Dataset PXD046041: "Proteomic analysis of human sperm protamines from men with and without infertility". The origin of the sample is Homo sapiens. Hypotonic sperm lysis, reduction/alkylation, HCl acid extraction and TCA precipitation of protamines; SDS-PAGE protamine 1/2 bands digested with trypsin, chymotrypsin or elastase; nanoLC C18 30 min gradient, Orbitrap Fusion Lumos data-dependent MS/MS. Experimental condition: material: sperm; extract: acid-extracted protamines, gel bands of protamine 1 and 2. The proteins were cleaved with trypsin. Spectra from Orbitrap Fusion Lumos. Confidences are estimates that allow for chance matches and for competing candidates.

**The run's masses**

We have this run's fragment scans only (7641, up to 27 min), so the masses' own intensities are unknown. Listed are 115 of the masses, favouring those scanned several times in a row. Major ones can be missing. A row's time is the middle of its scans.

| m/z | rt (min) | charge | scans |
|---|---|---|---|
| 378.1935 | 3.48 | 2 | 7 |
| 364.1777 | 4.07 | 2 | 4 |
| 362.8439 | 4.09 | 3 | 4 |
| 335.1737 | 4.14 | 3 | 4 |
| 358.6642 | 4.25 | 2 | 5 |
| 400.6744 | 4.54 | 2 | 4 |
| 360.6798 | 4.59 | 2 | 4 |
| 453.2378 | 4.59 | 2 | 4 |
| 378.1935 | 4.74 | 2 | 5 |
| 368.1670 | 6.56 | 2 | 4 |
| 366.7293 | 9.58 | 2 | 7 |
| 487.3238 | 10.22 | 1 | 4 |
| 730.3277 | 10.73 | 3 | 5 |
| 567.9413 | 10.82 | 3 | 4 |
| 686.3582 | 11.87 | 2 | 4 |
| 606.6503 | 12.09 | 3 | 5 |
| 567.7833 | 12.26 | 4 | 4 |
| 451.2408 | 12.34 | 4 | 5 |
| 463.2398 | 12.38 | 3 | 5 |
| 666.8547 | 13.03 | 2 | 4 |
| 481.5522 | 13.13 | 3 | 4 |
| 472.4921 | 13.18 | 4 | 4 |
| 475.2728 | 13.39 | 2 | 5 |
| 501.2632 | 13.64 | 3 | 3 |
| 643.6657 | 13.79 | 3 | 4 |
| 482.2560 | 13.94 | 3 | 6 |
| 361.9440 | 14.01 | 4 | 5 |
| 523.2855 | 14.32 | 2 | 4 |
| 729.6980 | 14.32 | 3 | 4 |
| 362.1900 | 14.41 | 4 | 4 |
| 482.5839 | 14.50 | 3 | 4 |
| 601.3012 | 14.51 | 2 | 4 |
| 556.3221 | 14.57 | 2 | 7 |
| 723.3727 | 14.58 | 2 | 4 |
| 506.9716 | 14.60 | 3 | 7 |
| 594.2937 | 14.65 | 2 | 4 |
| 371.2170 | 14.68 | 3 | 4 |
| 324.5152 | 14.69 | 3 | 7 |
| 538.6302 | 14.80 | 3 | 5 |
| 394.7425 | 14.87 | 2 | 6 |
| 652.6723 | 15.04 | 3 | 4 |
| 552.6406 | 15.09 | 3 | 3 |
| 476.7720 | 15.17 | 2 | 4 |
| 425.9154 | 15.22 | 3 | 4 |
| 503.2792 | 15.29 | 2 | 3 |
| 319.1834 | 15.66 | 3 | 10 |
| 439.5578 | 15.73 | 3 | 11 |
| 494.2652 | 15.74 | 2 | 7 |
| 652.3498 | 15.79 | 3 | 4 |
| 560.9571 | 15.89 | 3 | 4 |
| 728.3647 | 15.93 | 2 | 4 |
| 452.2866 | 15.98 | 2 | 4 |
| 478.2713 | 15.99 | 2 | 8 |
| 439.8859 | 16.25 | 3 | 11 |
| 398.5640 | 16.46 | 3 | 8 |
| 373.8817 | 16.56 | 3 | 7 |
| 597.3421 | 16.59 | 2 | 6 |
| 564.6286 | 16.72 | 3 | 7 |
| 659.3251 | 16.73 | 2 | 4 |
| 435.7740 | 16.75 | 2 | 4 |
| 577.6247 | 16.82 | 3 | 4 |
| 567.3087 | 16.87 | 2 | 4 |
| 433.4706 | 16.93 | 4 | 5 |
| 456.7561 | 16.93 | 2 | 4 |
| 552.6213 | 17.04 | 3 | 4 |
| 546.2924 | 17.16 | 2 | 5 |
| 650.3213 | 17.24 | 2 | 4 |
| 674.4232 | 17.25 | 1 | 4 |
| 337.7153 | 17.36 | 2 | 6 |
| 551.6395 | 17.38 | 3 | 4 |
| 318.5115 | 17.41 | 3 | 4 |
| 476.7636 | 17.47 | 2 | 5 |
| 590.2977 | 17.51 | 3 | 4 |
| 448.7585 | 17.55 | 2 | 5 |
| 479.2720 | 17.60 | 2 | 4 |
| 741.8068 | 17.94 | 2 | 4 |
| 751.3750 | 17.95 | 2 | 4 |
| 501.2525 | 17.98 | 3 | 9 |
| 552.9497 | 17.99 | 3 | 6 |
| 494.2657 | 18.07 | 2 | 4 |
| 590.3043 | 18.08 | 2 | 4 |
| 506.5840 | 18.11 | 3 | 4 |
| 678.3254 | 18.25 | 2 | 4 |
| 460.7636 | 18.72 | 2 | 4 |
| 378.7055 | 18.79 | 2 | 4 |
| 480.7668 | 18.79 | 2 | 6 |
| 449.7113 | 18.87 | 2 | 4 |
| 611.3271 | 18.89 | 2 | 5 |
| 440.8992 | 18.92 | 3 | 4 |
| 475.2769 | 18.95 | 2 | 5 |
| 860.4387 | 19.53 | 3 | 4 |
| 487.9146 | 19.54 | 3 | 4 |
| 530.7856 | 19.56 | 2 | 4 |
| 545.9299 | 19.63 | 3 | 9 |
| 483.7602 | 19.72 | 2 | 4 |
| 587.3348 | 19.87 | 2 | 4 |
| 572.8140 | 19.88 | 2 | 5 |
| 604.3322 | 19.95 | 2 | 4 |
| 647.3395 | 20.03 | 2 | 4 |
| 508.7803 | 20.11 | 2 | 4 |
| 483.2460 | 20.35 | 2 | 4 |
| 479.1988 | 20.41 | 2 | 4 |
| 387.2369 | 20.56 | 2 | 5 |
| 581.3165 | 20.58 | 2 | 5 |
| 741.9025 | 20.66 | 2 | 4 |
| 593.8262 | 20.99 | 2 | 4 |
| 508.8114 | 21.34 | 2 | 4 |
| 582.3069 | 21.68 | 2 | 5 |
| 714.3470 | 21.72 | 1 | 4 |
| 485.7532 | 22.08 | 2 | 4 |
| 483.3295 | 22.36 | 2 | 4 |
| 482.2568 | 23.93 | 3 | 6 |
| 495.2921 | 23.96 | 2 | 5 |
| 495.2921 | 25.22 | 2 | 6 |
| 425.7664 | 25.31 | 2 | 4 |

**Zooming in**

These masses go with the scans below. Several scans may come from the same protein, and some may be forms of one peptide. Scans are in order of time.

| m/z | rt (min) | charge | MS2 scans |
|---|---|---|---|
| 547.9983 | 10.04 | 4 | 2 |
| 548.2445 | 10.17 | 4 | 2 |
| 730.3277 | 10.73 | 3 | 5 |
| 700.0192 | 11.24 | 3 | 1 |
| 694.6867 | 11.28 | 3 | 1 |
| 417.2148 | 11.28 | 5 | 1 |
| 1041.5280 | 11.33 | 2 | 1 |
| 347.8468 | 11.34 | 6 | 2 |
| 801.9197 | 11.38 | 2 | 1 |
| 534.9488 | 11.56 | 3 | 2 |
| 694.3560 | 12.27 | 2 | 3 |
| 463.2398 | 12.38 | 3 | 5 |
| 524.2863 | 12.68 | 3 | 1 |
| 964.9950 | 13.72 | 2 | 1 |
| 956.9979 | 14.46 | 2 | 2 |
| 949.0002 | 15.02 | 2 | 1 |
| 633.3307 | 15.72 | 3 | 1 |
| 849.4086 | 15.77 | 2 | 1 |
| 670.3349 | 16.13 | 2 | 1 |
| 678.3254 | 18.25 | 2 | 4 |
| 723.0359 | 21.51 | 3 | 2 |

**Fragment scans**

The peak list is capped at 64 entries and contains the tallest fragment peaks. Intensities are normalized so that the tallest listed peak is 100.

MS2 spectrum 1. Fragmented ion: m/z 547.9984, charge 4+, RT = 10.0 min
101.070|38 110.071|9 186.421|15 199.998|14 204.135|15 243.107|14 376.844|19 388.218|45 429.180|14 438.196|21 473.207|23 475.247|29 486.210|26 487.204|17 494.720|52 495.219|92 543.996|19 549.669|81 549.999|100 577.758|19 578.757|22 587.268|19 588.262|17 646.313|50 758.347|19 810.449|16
Best match: GGQAHHGTQNPSQDQGNSPSGK
Confidence: fairly confident
Fragment annotation:
- 101.070: imm. Q
- 110.071: imm. H
- 204.135: y2
- 243.107: b3
- 388.218: y4
- 429.180: b9-NH3++
- 475.247: y5
- 486.210: b10-NH3++
- 494.720: b10++
- 577.758: b12-H2O++
- 588.262: b6
- 646.313: y7

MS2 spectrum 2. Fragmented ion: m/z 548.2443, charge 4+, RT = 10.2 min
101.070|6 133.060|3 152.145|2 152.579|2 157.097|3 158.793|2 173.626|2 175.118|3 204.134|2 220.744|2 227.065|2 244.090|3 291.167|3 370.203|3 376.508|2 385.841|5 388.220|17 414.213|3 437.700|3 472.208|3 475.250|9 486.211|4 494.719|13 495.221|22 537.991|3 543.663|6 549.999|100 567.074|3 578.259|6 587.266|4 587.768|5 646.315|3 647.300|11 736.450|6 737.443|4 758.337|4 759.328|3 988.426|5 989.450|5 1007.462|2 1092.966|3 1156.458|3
Against scan 1, the neutral mass is about 0.98 Da heavier. Shared peaks include scan 1's b10++, y2, y4 and y5. Moved by the same mass: scan 1's y7 to 647.300.
Best match: GGQAHHGTQNPSQDQGN[Deamidated]SPSGK
Confidence: leaning
Alternatives: GGQAHHGTQNPSQ[Deamidated]DQGNSPSGK, doubtful; GGQAHHGTQNPSQDQ[Deamidated]GNSPSGK, doubtful
The fragments leave the site open.
Fragment annotation, assuming the first:
- 101.070: imm. Q
- 204.134: y2
- 291.167: y3
- 370.203: y4-H2O
- 388.220: y4
- 437.700: b9++
- 475.250: y5
- 486.211: b10-NH3++
- 494.719: b10++
- 578.259: b12-NH3++
- 647.300: y7
- 758.337: y8-NH3
- 988.426: b10

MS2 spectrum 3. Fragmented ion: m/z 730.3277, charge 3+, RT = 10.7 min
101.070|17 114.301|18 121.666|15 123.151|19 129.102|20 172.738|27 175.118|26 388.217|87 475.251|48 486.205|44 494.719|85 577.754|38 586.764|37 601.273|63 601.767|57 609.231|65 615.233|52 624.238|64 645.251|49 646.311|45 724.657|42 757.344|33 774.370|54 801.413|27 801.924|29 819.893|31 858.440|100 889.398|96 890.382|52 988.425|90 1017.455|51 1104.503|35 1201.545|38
The same neutral mass as scan 1, at another charge. Recurring here: scan 1's b10++, y4, y5 and y7.
Best match: GGQAHHGTQNPSQDQGNSPSGK
Confidence: fairly confident
Fragment annotation:
- 101.070: imm. Q
- 129.102: y1-H2O
- 388.217: y4
- 475.251: y5
- 486.205: b10-NH3++
- 494.719: b10++
- 577.754: b12-H2O++
- 586.764: b12++
- 601.273: y12++
- 646.311: y7
- 724.657: parent-NH3+++
- 757.344: y8-NH3
- 774.370: y8
- 889.398: y9
- 988.425: b10
- 1017.455: y10
- 1104.503: y11
- 1201.545: y12

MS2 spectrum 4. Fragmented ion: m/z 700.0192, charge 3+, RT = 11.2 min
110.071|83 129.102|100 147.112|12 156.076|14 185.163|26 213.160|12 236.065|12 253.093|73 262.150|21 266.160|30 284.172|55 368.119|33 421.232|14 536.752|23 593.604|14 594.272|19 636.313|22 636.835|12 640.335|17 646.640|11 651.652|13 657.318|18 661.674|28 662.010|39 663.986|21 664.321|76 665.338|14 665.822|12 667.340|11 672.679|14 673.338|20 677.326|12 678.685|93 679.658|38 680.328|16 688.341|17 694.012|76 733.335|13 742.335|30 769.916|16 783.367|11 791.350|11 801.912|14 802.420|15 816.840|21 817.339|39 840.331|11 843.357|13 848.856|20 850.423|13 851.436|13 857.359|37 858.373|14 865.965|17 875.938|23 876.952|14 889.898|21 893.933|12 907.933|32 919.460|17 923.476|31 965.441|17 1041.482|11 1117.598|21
Best match: DHDKSKGH[Oxidation]FHM[Oxidation]IVIHHK
Confidence: doubtful
Alternatives: DHDKSKGHFH[Oxidation]M[Oxidation]IVIHHK, doubtful
The fragments leave the site open.
Fragment annotation, assuming the first:
- 110.071: imm. H
- 129.102: y1-H2O
- 147.112: y1
- 253.093: b2
- 266.160: y2-H2O
- 284.172: y2
- 368.119: b3
- 421.232: y3
- 594.272: b10-H2O++
- 661.674: y16+++
- 662.010: y16+++ isotope
- 678.685: parent-CH4SO+++
- 694.012: parent-H2O+++
- 733.335: b12++
- 769.916: y13-CH4SO++
- 801.912: y13++
- 802.420: y13++ isotope
- 865.965: y14++
- 907.933: b15++
- 923.476: y15++

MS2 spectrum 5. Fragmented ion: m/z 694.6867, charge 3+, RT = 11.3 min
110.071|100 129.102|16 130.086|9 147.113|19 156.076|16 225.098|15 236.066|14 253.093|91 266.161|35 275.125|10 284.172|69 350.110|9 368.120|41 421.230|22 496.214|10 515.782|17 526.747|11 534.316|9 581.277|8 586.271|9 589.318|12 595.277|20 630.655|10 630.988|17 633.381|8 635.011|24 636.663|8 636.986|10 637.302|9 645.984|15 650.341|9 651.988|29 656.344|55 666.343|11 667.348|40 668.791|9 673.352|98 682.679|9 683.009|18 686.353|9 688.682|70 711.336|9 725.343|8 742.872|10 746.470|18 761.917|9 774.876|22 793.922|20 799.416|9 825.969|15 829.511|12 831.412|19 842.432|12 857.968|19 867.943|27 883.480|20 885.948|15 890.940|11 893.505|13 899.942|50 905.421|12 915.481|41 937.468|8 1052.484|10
Best match: DHDKSKGHFHM[Oxidation]IVIHHK
Confidence: confident
Fragment annotation:
- 110.071: imm. H
- 129.102: y1-H2O
- 130.086: y1-NH3
- 147.113: y1
- 225.098: a2
- 253.093: b2
- 266.161: y2-H2O
- 275.125: int HH
- 284.172: y2
- 350.110: b3-H2O
- 368.120: b3
- 421.230: y3
- 496.214: b4
- 515.782: y8++
- 526.747: b9++
- 534.316: y4
- 586.271: b10-H2O++
- 589.318: y9++
- 595.277: b10++
- 633.381: y5
- 656.344: y16+++
- 668.791: b11++
- 673.352: parent-CH4SO+++
- 686.353: y11++
- 688.682: parent-H2O+++
- 711.336: b6
- 725.343: b12++
- 746.470: y6
- 761.917: y13-CH4SO++
- 774.876: b13++
- 793.922: y13++
- 825.969: y14-CH4SO++
- 831.412: b14++
- 857.968: y14++
- 883.480: y15-CH4SO++
- 890.940: b15-H2O++
- 893.505: y7
- 899.942: b15++
- 905.421: b8
- 915.481: y15++
- 1052.484: b9

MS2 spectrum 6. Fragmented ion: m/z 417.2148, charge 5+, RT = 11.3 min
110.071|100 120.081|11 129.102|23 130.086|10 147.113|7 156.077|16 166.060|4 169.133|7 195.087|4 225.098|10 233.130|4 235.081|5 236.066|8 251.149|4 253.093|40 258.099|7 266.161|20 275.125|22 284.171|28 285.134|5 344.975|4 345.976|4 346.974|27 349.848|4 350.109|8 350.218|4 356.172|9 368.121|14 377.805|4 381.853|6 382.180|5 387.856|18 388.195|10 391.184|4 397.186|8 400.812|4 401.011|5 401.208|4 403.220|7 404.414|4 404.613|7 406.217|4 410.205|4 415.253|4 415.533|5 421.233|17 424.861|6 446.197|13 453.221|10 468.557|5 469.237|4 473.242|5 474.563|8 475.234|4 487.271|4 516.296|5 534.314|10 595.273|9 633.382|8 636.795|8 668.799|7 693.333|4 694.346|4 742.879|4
Same neutral mass as scan 5, at another charge and at about the same time. Shared peaks include that scan's b3, b10++, b11++, y1, y2, y3, y4 and y5.
Best match: DHDKSKGHFHM[Oxidation]IVIHHK
Confidence: confident
Fragment annotation:
- 110.071: imm. H
- 120.081: imm. F
- 129.102: y1-H2O
- 130.086: y1-NH3
- 147.113: y1
- 195.087: b5+++
- 225.098: a2
- 235.081: b2-H2O
- 251.149: int IH
- 253.093: b2
- 266.161: y2-H2O
- 275.125: int HH
- 284.171: y2
- 285.134: int HF
- 350.109: b3-H2O
- 350.218: int VIH
- 356.172: b6++
- 368.121: b3
- 397.186: b10+++
- 403.220: y3-H2O
- 404.414: parent-CH4SO^5
- 404.613: parent-CH4SO^5 isotope
- 421.233: y3
- 446.197: b11+++
- 453.221: b8++
- 534.314: y4
- 595.273: b10++
- 633.382: y5
- 668.799: b11++
- 693.333: b6-H2O

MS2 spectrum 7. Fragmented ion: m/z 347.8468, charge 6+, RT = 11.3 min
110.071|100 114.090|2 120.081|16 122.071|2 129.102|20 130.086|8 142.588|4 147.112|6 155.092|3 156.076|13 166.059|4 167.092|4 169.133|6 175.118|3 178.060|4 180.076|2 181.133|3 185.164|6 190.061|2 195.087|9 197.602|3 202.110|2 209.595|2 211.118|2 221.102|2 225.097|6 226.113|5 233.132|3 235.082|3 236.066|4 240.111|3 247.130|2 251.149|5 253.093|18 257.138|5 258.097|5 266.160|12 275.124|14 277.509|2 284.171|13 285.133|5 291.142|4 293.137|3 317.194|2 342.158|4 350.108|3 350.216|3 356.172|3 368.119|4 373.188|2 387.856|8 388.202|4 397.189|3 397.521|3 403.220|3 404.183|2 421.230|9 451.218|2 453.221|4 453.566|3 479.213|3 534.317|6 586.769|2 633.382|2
Same neutral mass as scan 6, in a different charge state and at about the same time. Recurring here: that scan's b6++, b8++, b10+++, y1, y2, y3, y4 and y5.
Best match: DHDKSKGHFHM[Oxidation]IVIHHK
Confidence: confident
Fragment annotation:
- 110.071: imm. H
- 120.081: imm. F
- 129.102: y1-H2O
- 130.086: y1-NH3
- 142.588: y2++
- 147.112: y1
- 195.087: b5+++
- 211.118: y3++
- 225.097: a2
- 235.082: b2-H2O
- 247.130: int HH-CO
- 251.149: int IH
- 253.093: b2
- 257.138: int HF-CO
- 266.160: y2-H2O
- 275.124: int HH
- 284.171: y2
- 285.133: int HF
- 317.194: y5++
- 342.158: int GHF
- 350.108: b3-H2O
- 350.216: int VIH
- 356.172: b6++
- 368.119: b3
- 397.189: b10+++
- 397.521: b10+++ isotope
- 403.220: y3-H2O
- 421.230: y3
- 453.221: b8++
- 479.213: int GHFH
- 534.317: y4
- 586.769: b10-NH3++
- 633.382: y5

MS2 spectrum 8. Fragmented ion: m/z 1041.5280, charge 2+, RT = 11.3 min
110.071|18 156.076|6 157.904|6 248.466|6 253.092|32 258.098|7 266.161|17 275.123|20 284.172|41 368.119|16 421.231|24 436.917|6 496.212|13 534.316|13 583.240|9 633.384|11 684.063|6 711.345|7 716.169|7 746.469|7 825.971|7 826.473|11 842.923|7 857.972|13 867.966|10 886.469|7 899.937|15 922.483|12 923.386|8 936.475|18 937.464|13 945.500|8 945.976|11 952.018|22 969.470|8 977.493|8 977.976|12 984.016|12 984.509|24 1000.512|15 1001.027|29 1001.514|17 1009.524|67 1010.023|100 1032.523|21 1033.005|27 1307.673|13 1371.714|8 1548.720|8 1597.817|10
The same neutral mass as scan 5, at another charge and at about the same time. Shared peaks include scan 5's b6, b15++, y2, y3, y4, y5, y6 and y14++.
Best match: DHDKSKGHFHM[Oxidation]IVIHHK
Confidence: confident
Fragment annotation:
- 110.071: imm. H
- 253.092: b2
- 266.161: y2-H2O
- 284.172: y2
- 368.119: b3
- 421.231: y3
- 496.212: b4
- 534.316: y4
- 583.240: b5
- 633.384: y5
- 711.345: b6
- 746.469: y6
- 825.971: y14-CH4SO++
- 826.473: y14-CH4SO++ isotope
- 857.972: y14++
- 899.937: b15++
- 952.018: y16-CH4SO++
- 984.016: y16++
- 984.509: y16++ isotope
- 1009.524: parent-CH4SO++
- 1010.023: parent-CH4SO++ isotope
- 1032.523: parent-H2O++
- 1033.005: parent-NH3++
- 1371.714: y11
- 1548.720: b13
- 1597.817: b14-CH4SO

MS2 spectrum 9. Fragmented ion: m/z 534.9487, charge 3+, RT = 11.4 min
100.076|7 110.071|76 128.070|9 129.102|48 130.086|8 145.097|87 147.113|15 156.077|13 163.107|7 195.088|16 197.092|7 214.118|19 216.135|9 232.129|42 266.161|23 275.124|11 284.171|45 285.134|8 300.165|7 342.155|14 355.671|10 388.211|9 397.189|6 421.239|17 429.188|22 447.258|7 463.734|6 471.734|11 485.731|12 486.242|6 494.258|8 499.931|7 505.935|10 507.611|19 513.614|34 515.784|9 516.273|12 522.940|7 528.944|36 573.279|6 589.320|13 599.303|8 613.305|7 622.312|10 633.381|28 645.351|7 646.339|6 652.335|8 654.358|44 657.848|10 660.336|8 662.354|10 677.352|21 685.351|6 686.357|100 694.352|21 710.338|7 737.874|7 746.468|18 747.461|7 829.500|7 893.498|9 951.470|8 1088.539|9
Best match: unassigned

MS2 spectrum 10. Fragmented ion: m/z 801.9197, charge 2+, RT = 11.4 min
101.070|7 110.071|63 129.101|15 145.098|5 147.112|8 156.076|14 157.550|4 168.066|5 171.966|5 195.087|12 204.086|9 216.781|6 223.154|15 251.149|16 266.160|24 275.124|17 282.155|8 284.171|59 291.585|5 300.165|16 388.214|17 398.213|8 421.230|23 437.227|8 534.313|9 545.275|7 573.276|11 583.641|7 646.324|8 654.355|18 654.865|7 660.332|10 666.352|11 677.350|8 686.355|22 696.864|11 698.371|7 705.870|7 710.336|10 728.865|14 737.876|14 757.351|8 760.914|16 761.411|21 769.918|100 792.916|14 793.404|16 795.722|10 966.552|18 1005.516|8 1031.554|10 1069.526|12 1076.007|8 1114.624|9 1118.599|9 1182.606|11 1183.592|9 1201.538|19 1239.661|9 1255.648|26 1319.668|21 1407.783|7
Best match: SKGH[Oxidation]FHM[Oxidation]IVIHHK
Confidence: tentative
Fragment annotation:
- 110.071: imm. H
- 129.101: y1-H2O
- 147.112: y1
- 266.160: y2-H2O
- 284.171: y2
- 421.230: y3
- 534.313: y4
- 573.276: b5
- 660.332: b11++
- 710.336: b6
- 728.865: b12++
- 769.918: parent-CH4SO++
- 792.916: parent-H2O++
- 793.404: parent-NH3++
- 1069.526: b9
- 1182.606: b10
- 1319.668: b11

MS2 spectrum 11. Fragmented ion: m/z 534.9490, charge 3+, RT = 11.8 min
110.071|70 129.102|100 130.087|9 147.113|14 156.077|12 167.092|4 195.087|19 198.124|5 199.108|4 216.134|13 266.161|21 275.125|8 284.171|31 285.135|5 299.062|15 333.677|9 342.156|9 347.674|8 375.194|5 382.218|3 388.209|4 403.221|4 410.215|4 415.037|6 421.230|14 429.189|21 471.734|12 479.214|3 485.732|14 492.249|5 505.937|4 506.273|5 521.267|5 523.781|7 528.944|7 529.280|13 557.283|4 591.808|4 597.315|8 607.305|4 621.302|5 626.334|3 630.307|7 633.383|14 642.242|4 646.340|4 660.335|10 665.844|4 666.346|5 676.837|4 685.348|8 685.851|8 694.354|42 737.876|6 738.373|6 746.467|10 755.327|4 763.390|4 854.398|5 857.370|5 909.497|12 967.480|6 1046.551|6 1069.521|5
Against scan 7, the neutral mass is about 479.21 Da lighter. Recurring here: scan 7's y1, y2, y3 and y5.
Best match: SKGHFHM[Dioxidation]IVIHHK
Confidence: fairly confident
Fragment annotation:
- 110.071: imm. H
- 129.102: y1-H2O
- 130.087: y1-NH3
- 147.113: y1
- 167.092: int GH-CO
- 195.087: int GH
- 198.124: b2-H2O
- 199.108: b2-NH3
- 216.134: b2
- 266.161: y2-H2O
- 275.125: int HH
- 284.171: y2
- 285.135: int HF
- 342.156: int GHF
- 347.674: b6++
- 382.218: a4
- 388.209: int IHH
- 403.221: y3-H2O
- 410.215: b4
- 421.230: y3
- 429.189: b7++
- 479.214: int GHFH
- 485.732: b8++
- 505.937: y12+++
- 506.273: y12+++ isotope
- 523.781: y8++
- 528.944: parent-H2O+++
- 529.280: parent-H2O+++ isotope
- 557.283: b5
- 591.808: b10++
- 597.315: y9++
- 633.383: y5
- 660.335: b11++
- 665.844: y10++
- 666.346: y10++ isotope
- 746.467: y6
- 857.370: b7
- 909.497: y7
- 1046.551: y8
- 1069.521: b9

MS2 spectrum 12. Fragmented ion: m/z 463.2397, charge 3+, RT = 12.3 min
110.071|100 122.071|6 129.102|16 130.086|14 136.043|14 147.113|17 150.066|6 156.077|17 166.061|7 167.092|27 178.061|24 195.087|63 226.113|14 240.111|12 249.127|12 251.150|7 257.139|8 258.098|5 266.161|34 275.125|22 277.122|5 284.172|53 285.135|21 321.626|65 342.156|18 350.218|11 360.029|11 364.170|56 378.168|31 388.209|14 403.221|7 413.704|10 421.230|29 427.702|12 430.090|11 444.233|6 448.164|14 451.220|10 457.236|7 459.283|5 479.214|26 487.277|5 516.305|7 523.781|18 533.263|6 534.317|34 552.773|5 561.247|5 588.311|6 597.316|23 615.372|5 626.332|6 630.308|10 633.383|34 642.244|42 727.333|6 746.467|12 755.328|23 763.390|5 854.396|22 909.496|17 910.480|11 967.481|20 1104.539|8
Relative to scan 11, the neutral mass is about 215.13 Da lighter. The peaks in common include that scan's y1, y2, y3, y5, y6, y7, y8++ and y9++. Moved by the same mass, divided by the ion's charge: scan 11's b4 to 195.087 (b2 here), b5 to 342.156 (b3 here), b6++ to 240.111 (b4++ here), b7 to 642.244 (b5 here), b7++ to 321.626 (b5++ here).
Best match: GHFHM[Dioxidation]IVIHHK
Confidence: fairly confident
Fragment annotation:
- 110.071: imm. H
- 129.102: y1-H2O
- 130.086: y1-NH3
- 147.113: y1
- 167.092: a2
- 195.087: b2
- 240.111: b4++
- 249.127: int M[Dioxidation]I-CO
- 251.150: int IH
- 257.139: int HF-CO
- 266.161: y2-H2O
- 275.125: int HH
- 277.122: int M[Dioxidation]I
- 284.172: y2
- 285.135: int HF
- 321.626: b5++
- 342.156: b3
- 350.218: int VIH
- 378.168: b6++
- 388.209: int IHH
- 403.221: y3-H2O
- 421.230: y3
- 427.702: b7++
- 444.233: y10+++
- 448.164: int FHM[Dioxidation]
- 451.220: a4
- 457.236: parent-H2O+++
- 479.214: b4
- 487.277: int VIHH
- 516.305: y4-H2O
- 523.781: y8++
- 534.317: y4
- 552.773: b9++
- 561.247: int FHM[Dioxidation]I
- 597.316: y9++
- 633.383: y5
- 642.244: b5
- 727.333: a6
- 746.467: y6
- 755.328: b6
- 854.396: b7
- 909.496: y7
- 967.481: b8
- 1104.539: b9

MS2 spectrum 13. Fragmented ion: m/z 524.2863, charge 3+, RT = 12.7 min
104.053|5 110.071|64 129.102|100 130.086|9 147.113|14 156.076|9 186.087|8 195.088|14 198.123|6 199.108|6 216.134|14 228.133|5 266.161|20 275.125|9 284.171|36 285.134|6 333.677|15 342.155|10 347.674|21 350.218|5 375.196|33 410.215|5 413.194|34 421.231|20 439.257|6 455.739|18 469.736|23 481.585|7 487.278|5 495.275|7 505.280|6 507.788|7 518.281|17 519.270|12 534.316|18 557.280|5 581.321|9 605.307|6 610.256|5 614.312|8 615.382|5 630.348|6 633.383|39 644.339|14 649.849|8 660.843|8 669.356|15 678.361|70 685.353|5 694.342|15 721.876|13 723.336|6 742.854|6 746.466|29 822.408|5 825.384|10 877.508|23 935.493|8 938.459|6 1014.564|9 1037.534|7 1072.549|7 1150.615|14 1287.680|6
Compared with scan 11, this peptide measures about 31.99 Da lighter. The peaks in common include that scan's b4, b5, b6++, y1, y2, y3, y5 and y6. Moved by the same mass, divided by the ion's charge: scan 11's b7 to 825.384, b7++ to 413.194, b8++ to 469.736, b9 to 1037.534, b11++ to 644.339.
Best match: SKGHFHMIVIHHK
Confidence: confident
Fragment annotation:
- 104.053: imm. M
- 110.071: imm. H
- 129.102: y1-H2O
- 130.086: y1-NH3
- 147.113: y1
- 195.088: int GH
- 198.123: b2-H2O
- 199.108: b2-NH3
- 216.134: b2
- 266.161: y2-H2O
- 275.125: int HH
- 284.171: y2
- 285.134: int HF
- 342.155: int GHF
- 347.674: b6++
- 350.218: int VIH
- 410.215: b4
- 413.194: b7++
- 421.231: y3
- 439.257: y7++
- 469.736: b8++
- 487.278: int VIHH
- 495.275: y12+++
- 507.788: y8++
- 518.281: parent-H2O+++
- 519.270: b9++
- 534.316: y4
- 557.280: b5
- 581.321: y9++
- 633.383: y5
- 644.339: b11++
- 649.849: y10++
- 678.361: y11++
- 694.342: b6
- 746.466: y6
- 825.384: b7
- 877.508: y7
- 938.459: b8
- 1014.564: y8
- 1037.534: b9
- 1150.615: b10
- 1287.680: b11

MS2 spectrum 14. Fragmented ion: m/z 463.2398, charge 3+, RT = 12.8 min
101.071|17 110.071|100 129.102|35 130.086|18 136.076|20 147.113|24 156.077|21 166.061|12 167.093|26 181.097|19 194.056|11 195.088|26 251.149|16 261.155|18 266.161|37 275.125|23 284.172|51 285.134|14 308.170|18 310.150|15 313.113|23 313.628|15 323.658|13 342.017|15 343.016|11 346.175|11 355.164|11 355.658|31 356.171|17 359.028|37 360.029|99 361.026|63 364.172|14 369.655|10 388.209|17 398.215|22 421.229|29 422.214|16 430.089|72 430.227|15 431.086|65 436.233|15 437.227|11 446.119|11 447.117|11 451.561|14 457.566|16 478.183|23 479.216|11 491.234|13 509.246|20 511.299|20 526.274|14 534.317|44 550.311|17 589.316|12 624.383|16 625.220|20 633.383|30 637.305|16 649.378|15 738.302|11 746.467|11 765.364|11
Best match: GH[Oxidation]FHM[Oxidation]IVIHHK
Confidence: tentative
Alternatives: GHFH[Oxidation]M[Oxidation]IVIHHK, doubtful
The fragments leave the site open.
Fragment annotation, assuming the first:
- 110.071: imm. H
- 129.102: y1-H2O
- 130.086: y1-NH3
- 147.113: y1
- 266.161: y2-H2O
- 284.172: y2
- 388.209: int IHH
- 421.229: y3
- 457.566: parent-NH3+++
- 534.317: y4
- 589.316: y9++
- 633.383: y5
- 746.467: y6

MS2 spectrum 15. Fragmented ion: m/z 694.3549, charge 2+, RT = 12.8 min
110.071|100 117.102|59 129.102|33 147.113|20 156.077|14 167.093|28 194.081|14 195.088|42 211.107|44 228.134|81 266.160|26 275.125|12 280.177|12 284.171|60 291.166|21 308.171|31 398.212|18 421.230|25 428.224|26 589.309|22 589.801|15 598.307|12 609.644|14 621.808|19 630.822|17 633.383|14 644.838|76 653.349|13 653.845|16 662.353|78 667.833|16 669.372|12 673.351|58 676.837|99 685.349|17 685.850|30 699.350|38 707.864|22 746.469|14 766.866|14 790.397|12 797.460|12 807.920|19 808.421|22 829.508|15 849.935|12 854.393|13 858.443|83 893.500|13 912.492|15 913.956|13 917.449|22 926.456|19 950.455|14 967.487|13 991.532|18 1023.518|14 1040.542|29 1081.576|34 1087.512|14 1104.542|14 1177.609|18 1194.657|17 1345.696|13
Against scan 7, this peptide measures about 694.34 Da lighter. Shared peaks include scan 7's y1, y2, y3 and y5.
Best match: GHFH[Oxidation]M[Oxidation]IVIHHK
Confidence: leaning
Fragment annotation:
- 110.071: imm. H
- 129.102: y1-H2O
- 147.113: y1
- 167.093: a2
- 195.088: b2
- 266.160: y2-H2O
- 284.171: y2
- 421.230: y3
- 633.383: y5
- 662.353: parent-CH4SO++
- 685.349: parent-H2O++
- 746.469: y6
- 790.397: b7-CH4SO
- 829.508: y7-CH4SO
- 854.393: b7
- 893.500: y7
- 967.487: b8
- 1040.542: b9-CH4SO
- 1104.542: b9
- 1177.609: b10-CH4SO

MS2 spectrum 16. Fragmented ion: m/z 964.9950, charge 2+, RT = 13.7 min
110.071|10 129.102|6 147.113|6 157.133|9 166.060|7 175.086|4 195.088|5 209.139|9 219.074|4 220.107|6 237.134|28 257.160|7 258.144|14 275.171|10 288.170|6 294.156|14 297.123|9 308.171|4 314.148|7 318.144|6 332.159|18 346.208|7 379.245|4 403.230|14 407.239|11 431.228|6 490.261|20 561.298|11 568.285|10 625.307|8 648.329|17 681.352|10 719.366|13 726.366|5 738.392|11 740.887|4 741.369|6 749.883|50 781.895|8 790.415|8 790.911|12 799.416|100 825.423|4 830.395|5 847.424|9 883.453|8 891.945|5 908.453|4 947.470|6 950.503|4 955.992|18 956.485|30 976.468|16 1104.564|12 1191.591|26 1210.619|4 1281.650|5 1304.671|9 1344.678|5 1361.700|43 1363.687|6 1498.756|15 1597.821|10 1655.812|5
Best match: LW[Dioxidation]VHGLSKEQASASGAQK
Confidence: fairly confident
Fragment annotation:
- 110.071: imm. H
- 129.102: y1-H2O
- 147.113: y1
- 195.088: int HG
- 209.139: int VH-CO
- 237.134: int VH
- 257.160: y2-H2O
- 258.144: y2-NH3
- 275.171: y2
- 294.156: int VHG
- 308.171: int HGL
- 314.148: b2-H2O
- 318.144: int W[Dioxidation]V
- 332.159: b2
- 346.208: y3
- 403.230: y4
- 407.239: int VHGL
- 431.228: b3
- 490.261: y5
- 561.298: y6
- 568.285: b4
- 625.307: b5
- 648.329: y7
- 681.352: y14++
- 719.366: y8
- 738.392: b6
- 741.369: y15-NH3++
- 749.883: y15++
- 790.415: y16-H2O++
- 790.911: y16-NH3++
- 799.416: y16++
- 825.423: b7
- 830.395: y9-NH3
- 847.424: y9
- 891.945: b17++
- 908.453: y17++
- 955.992: parent-H2O++
- 956.485: parent-NH3++
- 976.468: y10
- 1104.564: y11
- 1191.591: y12
- 1210.619: b10
- 1281.650: b11
- 1304.671: y13
- 1344.678: y14-NH3
- 1361.700: y14
- 1498.756: y15
- 1597.821: y16

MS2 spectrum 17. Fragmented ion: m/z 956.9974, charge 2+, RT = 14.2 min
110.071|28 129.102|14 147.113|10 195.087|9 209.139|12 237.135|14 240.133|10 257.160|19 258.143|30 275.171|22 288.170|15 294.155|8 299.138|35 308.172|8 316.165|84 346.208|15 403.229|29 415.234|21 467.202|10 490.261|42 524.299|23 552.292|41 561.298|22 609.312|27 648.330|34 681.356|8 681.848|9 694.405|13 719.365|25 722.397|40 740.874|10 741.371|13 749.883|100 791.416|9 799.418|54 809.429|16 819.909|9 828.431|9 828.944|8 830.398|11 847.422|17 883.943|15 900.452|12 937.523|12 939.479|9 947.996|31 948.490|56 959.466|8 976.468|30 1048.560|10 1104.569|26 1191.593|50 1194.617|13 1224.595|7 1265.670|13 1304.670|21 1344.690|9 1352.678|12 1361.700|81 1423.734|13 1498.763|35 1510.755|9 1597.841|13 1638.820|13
Compared with scan 16, this peptide measures about 16.00 Da lighter. Shared peaks include scan 16's y11, y12, y13, y14, y14++, y15, y15++ and y16++. Moved by the same mass: scan 16's b2 to 316.165, b3 to 415.234, b4 to 552.292, b5 to 609.312, b6 to 722.397.
Best match: LW[Oxidation]VHGLSKEQASASGAQK
Confidence: fairly confident
Fragment annotation:
- 110.071: imm. H
- 129.102: y1-H2O
- 147.113: y1
- 195.087: int HG
- 209.139: int VH-CO
- 237.135: int VH
- 257.160: y2-H2O
- 258.143: y2-NH3
- 275.171: y2
- 288.170: a2
- 294.155: int VHG
- 308.172: int HGL
- 316.165: b2
- 346.208: y3
- 403.229: y4
- 415.234: b3
- 490.261: y5
- 524.299: a4
- 552.292: b4
- 561.298: y6
- 609.312: b5
- 648.330: y7
- 681.356: y14++
- 694.405: a6
- 719.365: y8
- 722.397: b6
- 740.874: y15-H2O++
- 741.371: y15-NH3++
- 749.883: y15++
- 791.416: b7-H2O
- 799.418: y16++
- 809.429: b7
- 819.909: b16++
- 830.398: y9-NH3
- 847.422: y9
- 883.943: b17++
- 900.452: y17++
- 937.523: b8
- 947.996: parent-H2O++
- 948.490: parent-NH3++
- 976.468: y10
- 1048.560: b9-H2O
- 1104.569: y11
- 1191.593: y12
- 1194.617: b10
- 1265.670: b11
- 1304.670: y13
- 1361.700: y14
- 1423.734: b13
- 1498.763: y15
- 1510.755: b14
- 1638.820: b16

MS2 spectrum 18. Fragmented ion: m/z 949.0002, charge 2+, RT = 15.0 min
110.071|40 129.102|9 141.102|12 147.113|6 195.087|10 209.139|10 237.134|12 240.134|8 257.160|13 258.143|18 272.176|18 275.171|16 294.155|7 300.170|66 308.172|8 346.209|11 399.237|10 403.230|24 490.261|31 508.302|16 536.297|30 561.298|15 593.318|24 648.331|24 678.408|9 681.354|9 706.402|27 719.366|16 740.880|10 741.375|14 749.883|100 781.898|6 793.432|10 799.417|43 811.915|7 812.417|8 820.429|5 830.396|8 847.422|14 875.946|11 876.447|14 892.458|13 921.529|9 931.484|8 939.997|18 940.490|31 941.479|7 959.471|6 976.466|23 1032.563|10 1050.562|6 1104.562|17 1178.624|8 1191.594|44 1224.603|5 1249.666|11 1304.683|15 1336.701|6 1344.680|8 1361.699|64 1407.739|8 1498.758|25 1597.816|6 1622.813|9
Relative to scan 17, this peptide measures about 15.99 Da lighter. Shared peaks include that scan's y11, y12, y13, y14, y14++, y15, y15++ and y16++. Moved by the same mass: that scan's b2 to 300.170, b3 to 399.237, b4 to 536.297, b5 to 593.318, b6 to 706.402.
Best match: LWVHGLSKEQASASGAQK
Confidence: confident
Fragment annotation:
- 110.071: imm. H
- 129.102: y1-H2O
- 147.113: y1
- 195.087: int HG
- 209.139: int VH-CO
- 237.134: int VH
- 257.160: y2-H2O
- 258.143: y2-NH3
- 272.176: a2
- 275.171: y2
- 294.155: int VHG
- 300.170: b2
- 308.172: int HGL
- 346.209: y3
- 399.237: b3
- 403.230: y4
- 490.261: y5
- 508.302: a4
- 536.297: b4
- 561.298: y6
- 593.318: b5
- 648.331: y7
- 678.408: a6
- 681.354: y14++
- 706.402: b6
- 719.366: y8
- 740.880: y15-H2O++
- 741.375: y15-NH3++
- 749.883: y15++
- 793.432: b7
- 799.417: y16++
- 811.915: b16++
- 812.417: b16++ isotope
- 830.396: y9-NH3
- 847.422: y9
- 875.946: b17++
- 876.447: b17++ isotope
- 892.458: y17++
- 921.529: b8
- 939.997: parent-H2O++
- 940.490: parent-NH3++
- 976.466: y10
- 1032.563: b9-H2O
- 1050.562: b9
- 1104.562: y11
- 1178.624: b10
- 1191.594: y12
- 1249.666: b11
- 1304.683: y13
- 1336.701: b12
- 1344.680: y14-NH3
- 1361.699: y14
- 1407.739: b13
- 1498.758: y15
- 1597.816: y16
- 1622.813: b16

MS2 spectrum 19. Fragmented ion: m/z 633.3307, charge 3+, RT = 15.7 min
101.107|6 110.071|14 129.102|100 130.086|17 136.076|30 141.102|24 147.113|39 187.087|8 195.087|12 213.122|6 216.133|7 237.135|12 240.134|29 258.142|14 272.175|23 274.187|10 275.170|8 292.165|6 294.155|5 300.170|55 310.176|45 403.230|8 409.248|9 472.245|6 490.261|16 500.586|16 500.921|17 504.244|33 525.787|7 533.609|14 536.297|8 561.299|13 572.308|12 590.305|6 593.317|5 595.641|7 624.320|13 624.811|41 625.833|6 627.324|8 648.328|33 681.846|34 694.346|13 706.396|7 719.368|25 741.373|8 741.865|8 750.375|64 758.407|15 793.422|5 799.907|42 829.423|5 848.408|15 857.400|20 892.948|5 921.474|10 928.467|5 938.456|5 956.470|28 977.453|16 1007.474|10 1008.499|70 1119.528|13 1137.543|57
Compared with scan 18, the neutral mass is about 0.98 Da heavier. The peaks in common include scan 18's b6, y1, y2, y4, y5, y6, y7 and y8. Moved by the same mass, divided by the ion's charge: scan 18's y9 to 848.408, y10 to 977.453, y14++ to 681.846, y15++ to 750.375, y16++ to 799.907.
Best match: LWVHGLSKEQ[Deamidated]ASASGAQK
Confidence: confident
Fragment annotation:
- 101.107: imm. K
- 110.071: imm. H
- 129.102: y1-H2O
- 130.086: y1-NH3
- 147.113: y1
- 195.087: int HG
- 216.133: int SK
- 237.135: int VH
- 258.142: y2-NH3
- 272.175: a2
- 275.170: y2
- 294.155: int VHG
- 300.170: b2
- 403.230: y4
- 472.245: y5-H2O
- 490.261: y5
- 500.586: y15+++
- 500.921: y15+++ isotope
- 525.787: b9++
- 533.609: y16+++
- 536.297: b4
- 561.299: y6
- 590.305: b10++
- 593.317: b5
- 625.833: b11++
- 627.324: parent-H2O+++
- 648.328: y7
- 681.846: y14++
- 706.396: b6
- 719.368: y8
- 741.373: y15-H2O++
- 741.865: y15-NH3++
- 750.375: y15++
- 799.907: y16++
- 848.408: y9
- 892.948: y17++
- 977.453: y10

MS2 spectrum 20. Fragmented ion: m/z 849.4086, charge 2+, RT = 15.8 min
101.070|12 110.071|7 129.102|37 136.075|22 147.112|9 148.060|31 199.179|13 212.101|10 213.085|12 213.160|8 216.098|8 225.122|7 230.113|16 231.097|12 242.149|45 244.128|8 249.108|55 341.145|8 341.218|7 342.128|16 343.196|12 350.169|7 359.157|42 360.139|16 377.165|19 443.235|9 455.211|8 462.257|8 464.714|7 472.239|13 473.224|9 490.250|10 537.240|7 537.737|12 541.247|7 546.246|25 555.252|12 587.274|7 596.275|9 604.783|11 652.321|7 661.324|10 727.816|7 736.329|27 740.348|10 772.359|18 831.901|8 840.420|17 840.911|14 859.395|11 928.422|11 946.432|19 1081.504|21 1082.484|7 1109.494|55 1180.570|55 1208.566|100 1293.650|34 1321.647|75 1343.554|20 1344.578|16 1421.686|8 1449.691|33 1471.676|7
Best match: GRTQGGSQSSYVLQTE
Confidence: confident
Fragment annotation:
- 101.070: imm. Q
- 136.075: imm. Y
- 148.060: y1
- 212.101: int TQ-H2O
- 213.160: int VL
- 216.098: int SQ
- 230.113: int TQ
- 231.097: y2-H2O
- 242.149: int LQ
- 249.108: y2
- 341.218: int VLQ
- 343.196: int LQT
- 350.169: int SYV
- 359.157: y3-H2O
- 360.139: y3-NH3
- 377.165: y3
- 443.235: b4
- 464.714: b10-H2O++
- 472.239: y4-H2O
- 473.224: y4-NH3
- 490.250: y4
- 546.246: b11-H2O++
- 555.252: b11++
- 596.275: b12-NH3++
- 604.783: b12++
- 652.321: b13-H2O++
- 661.324: b13++
- 859.395: b9
- 928.422: b10-H2O
- 946.432: b10
- 1081.504: a11
- 1109.494: b11
- 1180.570: a12
- 1208.566: b12
- 1293.650: a13
- 1321.647: b13

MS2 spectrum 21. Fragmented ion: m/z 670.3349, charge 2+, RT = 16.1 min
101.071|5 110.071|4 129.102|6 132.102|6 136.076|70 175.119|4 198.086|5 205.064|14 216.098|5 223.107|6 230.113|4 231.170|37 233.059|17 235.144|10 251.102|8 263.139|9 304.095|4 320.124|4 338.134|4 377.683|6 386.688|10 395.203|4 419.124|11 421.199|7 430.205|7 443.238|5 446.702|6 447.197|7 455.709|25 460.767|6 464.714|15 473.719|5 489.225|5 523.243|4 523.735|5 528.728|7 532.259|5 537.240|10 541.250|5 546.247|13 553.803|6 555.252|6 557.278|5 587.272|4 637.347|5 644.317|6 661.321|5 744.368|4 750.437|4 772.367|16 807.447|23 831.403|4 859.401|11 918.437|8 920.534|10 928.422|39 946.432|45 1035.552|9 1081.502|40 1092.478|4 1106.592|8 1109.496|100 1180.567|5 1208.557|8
Relative to scan 20, this peptide measures about 358.15 Da lighter. The peaks in common include that scan's b4, b9, b10, b11, b11++ and b12. Moved by the same mass: scan 20's y4 to 132.102 (y1 here).
Best match: GRTQGGSQSSYVL
Confidence: confident
Fragment annotation:
- 101.071: imm. Q
- 132.102: y1
- 136.076: imm. Y
- 198.086: int SQ-H2O
- 216.098: int SQ
- 223.107: int SY-CO
- 230.113: int TQ
- 231.170: y2
- 235.144: int YV-CO
- 251.102: int SY
- 263.139: int YV
- 320.124: int SSY-H2O
- 338.134: int SSY
- 377.683: b8-H2O++
- 386.688: b8++
- 421.199: b9-H2O++
- 430.205: b9++
- 443.238: b4
- 464.714: b10-H2O++
- 473.719: b10++
- 546.247: b11-H2O++
- 555.252: b11++
- 557.278: b6
- 644.317: b7
- 661.321: parent-H2O++
- 772.367: b8
- 831.403: a9
- 859.401: b9
- 918.437: a10
- 928.422: b10-H2O
- 946.432: b10
- 1081.502: a11
- 1092.478: b11-NH3
- 1109.496: b11
- 1180.567: a12
- 1208.557: b12

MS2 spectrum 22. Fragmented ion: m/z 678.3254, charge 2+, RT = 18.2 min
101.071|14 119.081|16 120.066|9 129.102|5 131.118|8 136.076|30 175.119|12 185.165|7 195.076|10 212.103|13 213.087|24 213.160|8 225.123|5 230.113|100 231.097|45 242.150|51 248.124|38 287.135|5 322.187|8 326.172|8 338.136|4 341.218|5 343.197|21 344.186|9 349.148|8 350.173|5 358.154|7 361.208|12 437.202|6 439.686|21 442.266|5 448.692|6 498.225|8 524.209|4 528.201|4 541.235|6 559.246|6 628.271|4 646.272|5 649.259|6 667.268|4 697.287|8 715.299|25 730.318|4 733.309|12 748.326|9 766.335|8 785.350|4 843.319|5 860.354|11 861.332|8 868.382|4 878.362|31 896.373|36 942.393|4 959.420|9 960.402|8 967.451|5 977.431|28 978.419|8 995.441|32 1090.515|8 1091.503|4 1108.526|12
Best match: TQGGSQSSYVLQT
Confidence: confident
Fragment annotation:
- 101.071: imm. Q
- 120.066: y1
- 136.076: imm. Y
- 185.165: int VL-CO
- 212.103: b2-H2O
- 213.087: b2-NH3
- 213.160: int VL
- 230.113: b2
- 231.097: y2-NH3
- 242.150: int LQ
- 248.124: y2
- 287.135: b3
- 338.136: int SSY
- 341.218: int VLQ
- 343.197: y3-H2O
- 350.173: int SYV
- 361.208: y3
- 437.202: int SSYV
- 442.266: y4-H2O
- 541.235: b6-H2O
- 559.246: b6
- 628.271: b7-H2O
- 646.272: b7
- 715.299: b8-H2O
- 733.309: b8
- 868.382: a9
- 878.362: b9-H2O
- 896.373: b9
- 967.451: a10
- 977.431: b10-H2O
- 978.419: b10-NH3
- 995.441: b10
- 1090.515: b11-H2O
- 1091.503: b11-NH3
- 1108.526: b11

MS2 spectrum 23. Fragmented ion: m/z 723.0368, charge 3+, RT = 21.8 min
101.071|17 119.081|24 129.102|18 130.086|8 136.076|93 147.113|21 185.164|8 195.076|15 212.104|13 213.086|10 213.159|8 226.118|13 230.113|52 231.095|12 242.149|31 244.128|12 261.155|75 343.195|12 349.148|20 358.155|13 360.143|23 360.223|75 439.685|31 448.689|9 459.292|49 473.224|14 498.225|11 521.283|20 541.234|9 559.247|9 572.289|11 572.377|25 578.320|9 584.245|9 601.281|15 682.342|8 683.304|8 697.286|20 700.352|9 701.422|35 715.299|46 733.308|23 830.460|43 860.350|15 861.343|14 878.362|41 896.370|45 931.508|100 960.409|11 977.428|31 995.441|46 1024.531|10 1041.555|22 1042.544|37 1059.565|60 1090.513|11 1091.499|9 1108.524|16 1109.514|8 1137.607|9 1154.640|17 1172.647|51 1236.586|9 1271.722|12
Against scan 22, the neutral mass is about 811.45 Da heavier. Shared peaks include scan 22's b2, b6, b8, b9, b10 and b11. Shifted by that mass: scan 22's y1 to 931.508 (y8 here), y2 to 1059.565 (y9 here), y3 to 1172.647 (y10 here).
Best match: TQGGSQSSYVLQTEELVVNK
Confidence: confident
Fragment annotation:
- 101.071: imm. Q
- 129.102: y1-H2O
- 130.086: y1-NH3
- 136.076: imm. Y
- 147.113: y1
- 185.164: int VL-CO
- 212.104: b2-H2O
- 213.086: b2-NH3
- 213.159: int VL
- 230.113: b2
- 242.149: int LQ
- 244.128: y2-NH3
- 261.155: y2
- 343.195: y3-NH3
- 360.223: y3
- 459.292: y4
- 473.224: int TEEL
- 521.283: y9-H2O++
- 541.234: b6-H2O
- 559.247: b6
- 572.377: y5
- 578.320: y10-NH3++
- 701.422: y6
- 715.299: b8-H2O
- 733.308: b8
- 830.460: y7
- 878.362: b9-H2O
- 896.370: b9
- 931.508: y8
- 977.428: b10-H2O
- 995.441: b10
- 1041.555: y9-H2O
- 1042.544: y9-NH3
- 1059.565: y9
- 1090.513: b11-H2O
- 1091.499: b11-NH3
- 1108.524: b11
- 1154.640: y10-H2O
- 1172.647: y10
- 1236.586: b12
- 1271.722: y11

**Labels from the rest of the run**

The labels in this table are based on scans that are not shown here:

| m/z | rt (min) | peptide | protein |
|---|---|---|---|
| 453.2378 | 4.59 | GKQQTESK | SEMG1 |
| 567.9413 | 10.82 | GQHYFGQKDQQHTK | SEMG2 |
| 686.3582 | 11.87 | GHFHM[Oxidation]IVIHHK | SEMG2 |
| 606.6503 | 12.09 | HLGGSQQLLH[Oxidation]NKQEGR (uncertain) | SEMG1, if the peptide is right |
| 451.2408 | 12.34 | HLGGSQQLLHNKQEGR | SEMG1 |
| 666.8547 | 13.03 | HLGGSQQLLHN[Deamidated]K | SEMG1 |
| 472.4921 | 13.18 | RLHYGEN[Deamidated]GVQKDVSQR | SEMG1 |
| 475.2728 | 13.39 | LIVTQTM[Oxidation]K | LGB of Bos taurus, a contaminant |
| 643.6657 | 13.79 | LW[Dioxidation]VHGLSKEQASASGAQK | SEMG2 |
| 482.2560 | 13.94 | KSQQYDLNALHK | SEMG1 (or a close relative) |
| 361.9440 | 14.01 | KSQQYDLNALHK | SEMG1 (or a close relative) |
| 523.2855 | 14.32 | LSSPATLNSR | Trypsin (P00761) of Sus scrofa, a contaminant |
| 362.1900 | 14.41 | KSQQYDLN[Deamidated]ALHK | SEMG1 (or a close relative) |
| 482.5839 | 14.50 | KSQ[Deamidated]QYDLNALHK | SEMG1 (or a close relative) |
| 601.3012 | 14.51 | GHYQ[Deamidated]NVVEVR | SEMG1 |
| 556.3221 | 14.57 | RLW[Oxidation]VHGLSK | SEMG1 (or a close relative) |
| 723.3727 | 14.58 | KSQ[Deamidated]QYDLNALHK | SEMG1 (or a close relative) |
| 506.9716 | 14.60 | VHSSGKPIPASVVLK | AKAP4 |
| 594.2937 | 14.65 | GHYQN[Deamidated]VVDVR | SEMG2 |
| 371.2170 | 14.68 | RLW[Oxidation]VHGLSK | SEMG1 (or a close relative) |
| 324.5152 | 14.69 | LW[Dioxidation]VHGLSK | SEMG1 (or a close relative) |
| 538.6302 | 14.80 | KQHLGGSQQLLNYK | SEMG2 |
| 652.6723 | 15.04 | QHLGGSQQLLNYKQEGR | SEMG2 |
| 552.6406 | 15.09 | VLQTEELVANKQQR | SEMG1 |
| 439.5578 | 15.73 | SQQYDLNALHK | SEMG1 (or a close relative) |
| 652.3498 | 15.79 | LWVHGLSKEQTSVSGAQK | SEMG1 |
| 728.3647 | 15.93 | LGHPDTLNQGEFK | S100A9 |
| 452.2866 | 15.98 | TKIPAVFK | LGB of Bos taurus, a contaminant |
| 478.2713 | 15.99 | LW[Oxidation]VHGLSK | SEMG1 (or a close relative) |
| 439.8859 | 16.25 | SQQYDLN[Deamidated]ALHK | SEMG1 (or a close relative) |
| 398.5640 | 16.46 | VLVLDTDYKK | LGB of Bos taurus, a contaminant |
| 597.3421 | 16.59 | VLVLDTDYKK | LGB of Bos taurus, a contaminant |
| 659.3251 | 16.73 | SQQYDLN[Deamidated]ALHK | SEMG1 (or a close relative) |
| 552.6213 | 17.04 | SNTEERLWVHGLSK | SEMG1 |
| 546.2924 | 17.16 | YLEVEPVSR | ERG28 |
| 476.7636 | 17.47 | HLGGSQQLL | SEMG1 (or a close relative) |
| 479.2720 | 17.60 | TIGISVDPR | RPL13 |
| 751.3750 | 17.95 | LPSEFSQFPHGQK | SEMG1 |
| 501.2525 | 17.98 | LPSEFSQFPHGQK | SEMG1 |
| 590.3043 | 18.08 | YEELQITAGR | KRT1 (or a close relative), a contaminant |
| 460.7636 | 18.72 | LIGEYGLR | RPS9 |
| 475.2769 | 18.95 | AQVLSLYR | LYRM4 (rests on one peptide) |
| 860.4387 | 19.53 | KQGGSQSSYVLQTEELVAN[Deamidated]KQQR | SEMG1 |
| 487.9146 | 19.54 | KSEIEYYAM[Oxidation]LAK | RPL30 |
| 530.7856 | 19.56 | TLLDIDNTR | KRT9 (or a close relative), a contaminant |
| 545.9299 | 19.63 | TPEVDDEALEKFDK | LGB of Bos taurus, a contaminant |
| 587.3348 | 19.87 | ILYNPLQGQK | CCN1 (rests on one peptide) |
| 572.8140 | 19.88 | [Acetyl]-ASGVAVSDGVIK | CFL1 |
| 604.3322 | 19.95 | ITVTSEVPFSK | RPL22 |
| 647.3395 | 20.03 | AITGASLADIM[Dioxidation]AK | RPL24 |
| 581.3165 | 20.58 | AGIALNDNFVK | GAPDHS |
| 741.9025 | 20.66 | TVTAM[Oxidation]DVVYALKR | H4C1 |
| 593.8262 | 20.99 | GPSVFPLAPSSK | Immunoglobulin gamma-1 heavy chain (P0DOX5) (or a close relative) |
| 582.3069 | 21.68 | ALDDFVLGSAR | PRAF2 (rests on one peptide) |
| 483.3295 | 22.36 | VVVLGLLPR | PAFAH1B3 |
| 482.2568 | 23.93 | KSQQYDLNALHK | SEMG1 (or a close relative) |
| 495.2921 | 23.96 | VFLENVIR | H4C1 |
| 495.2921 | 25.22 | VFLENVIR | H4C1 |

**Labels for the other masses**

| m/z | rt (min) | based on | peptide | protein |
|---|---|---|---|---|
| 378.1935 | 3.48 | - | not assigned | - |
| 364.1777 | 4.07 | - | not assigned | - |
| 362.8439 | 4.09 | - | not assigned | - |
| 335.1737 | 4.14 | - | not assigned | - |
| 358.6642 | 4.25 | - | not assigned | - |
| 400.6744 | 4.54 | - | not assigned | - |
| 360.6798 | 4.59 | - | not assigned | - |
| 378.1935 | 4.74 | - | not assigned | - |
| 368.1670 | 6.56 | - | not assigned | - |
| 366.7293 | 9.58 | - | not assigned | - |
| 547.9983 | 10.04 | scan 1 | GGQAHHGTQNPSQDQGNSPSGK | SEMG2 |
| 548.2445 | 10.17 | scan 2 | GGQAHHGTQNPSQDQGN[Deamidated]SPSGK (site uncertain) | SEMG2 |
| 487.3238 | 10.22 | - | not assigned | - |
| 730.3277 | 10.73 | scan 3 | GGQAHHGTQNPSQDQGNSPSGK | SEMG2 |
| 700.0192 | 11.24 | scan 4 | DHDKSKGH[Oxidation]FHM[Oxidation]IVIHHK (only a guess) | SEMG2, if the peptide is right |
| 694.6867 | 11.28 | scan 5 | DHDKSKGHFHM[Oxidation]IVIHHK | SEMG2 |
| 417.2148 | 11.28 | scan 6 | DHDKSKGHFHM[Oxidation]IVIHHK | SEMG2 |
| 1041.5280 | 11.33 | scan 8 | DHDKSKGHFHM[Oxidation]IVIHHK | SEMG2 |
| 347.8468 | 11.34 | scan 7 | DHDKSKGHFHM[Oxidation]IVIHHK | SEMG2 |
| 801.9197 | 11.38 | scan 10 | SKGH[Oxidation]FHM[Oxidation]IVIHHK (only a guess) | SEMG2, if the peptide is right |
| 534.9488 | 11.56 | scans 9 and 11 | SKGHFHM[Dioxidation]IVIHHK | SEMG2 |
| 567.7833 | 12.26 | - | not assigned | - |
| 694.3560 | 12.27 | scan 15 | GHFH[Oxidation]M[Oxidation]IVIHHK (uncertain) | SEMG2, if the peptide is right |
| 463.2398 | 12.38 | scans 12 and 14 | GHFHM[Dioxidation]IVIHHK | SEMG2 |
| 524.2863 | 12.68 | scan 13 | SKGHFHMIVIHHK | SEMG2 |
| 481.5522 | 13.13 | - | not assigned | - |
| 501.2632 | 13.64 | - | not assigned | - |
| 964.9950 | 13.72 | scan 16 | LW[Dioxidation]VHGLSKEQASASGAQK | SEMG2 |
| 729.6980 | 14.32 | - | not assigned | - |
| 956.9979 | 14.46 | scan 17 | LW[Oxidation]VHGLSKEQASASGAQK | SEMG2 |
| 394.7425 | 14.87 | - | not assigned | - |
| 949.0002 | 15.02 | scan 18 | LWVHGLSKEQASASGAQK | SEMG2 |
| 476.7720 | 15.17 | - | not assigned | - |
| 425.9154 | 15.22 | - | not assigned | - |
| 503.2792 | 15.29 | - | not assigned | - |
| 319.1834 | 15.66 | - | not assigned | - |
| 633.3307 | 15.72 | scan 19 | LWVHGLSKEQ[Deamidated]ASASGAQK | SEMG2 |
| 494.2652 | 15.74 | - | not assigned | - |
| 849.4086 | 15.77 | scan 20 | GRTQGGSQSSYVLQTE | SEMG2 |
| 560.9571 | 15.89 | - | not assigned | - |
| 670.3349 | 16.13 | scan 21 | GRTQGGSQSSYVL | SEMG2 |
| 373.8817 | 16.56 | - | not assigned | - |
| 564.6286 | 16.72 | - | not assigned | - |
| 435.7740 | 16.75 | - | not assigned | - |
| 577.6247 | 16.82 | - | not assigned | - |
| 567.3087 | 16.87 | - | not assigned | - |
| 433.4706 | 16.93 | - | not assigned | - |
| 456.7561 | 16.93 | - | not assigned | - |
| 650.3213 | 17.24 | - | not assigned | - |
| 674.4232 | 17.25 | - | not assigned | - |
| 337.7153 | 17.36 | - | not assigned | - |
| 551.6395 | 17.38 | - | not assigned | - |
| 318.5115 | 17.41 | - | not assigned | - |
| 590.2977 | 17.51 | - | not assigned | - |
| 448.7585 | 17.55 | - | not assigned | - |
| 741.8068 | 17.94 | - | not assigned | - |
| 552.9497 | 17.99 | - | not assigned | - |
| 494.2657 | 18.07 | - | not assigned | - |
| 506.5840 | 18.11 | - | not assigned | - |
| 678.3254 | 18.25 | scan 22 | TQGGSQSSYVLQT | SEMG2 |
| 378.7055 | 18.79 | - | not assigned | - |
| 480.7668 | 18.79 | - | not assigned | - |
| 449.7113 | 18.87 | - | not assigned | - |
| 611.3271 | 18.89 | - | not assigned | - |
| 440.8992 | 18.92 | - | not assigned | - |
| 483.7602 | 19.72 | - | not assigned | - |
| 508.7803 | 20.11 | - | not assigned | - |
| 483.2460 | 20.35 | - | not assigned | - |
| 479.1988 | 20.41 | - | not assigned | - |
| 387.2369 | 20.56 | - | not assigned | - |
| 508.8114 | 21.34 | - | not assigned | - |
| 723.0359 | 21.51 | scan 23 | TQGGSQSSYVLQTEELVVNK | SEMG2 |
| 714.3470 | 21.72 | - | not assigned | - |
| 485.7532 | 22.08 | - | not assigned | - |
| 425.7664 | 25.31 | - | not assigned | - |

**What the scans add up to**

- Scans 1, 2, 3, 5, 6, 7, 8, 11, 12, 13, 16, 17, 18, 19, 20, 21, 22 and 23: 9 peptides of Semenogelin-2 (SEMG2, Q02383). These scans cover residues 115-153 and 166-205 of its 582 residues. Scans 4, 10, 14 and 15 may belong here too.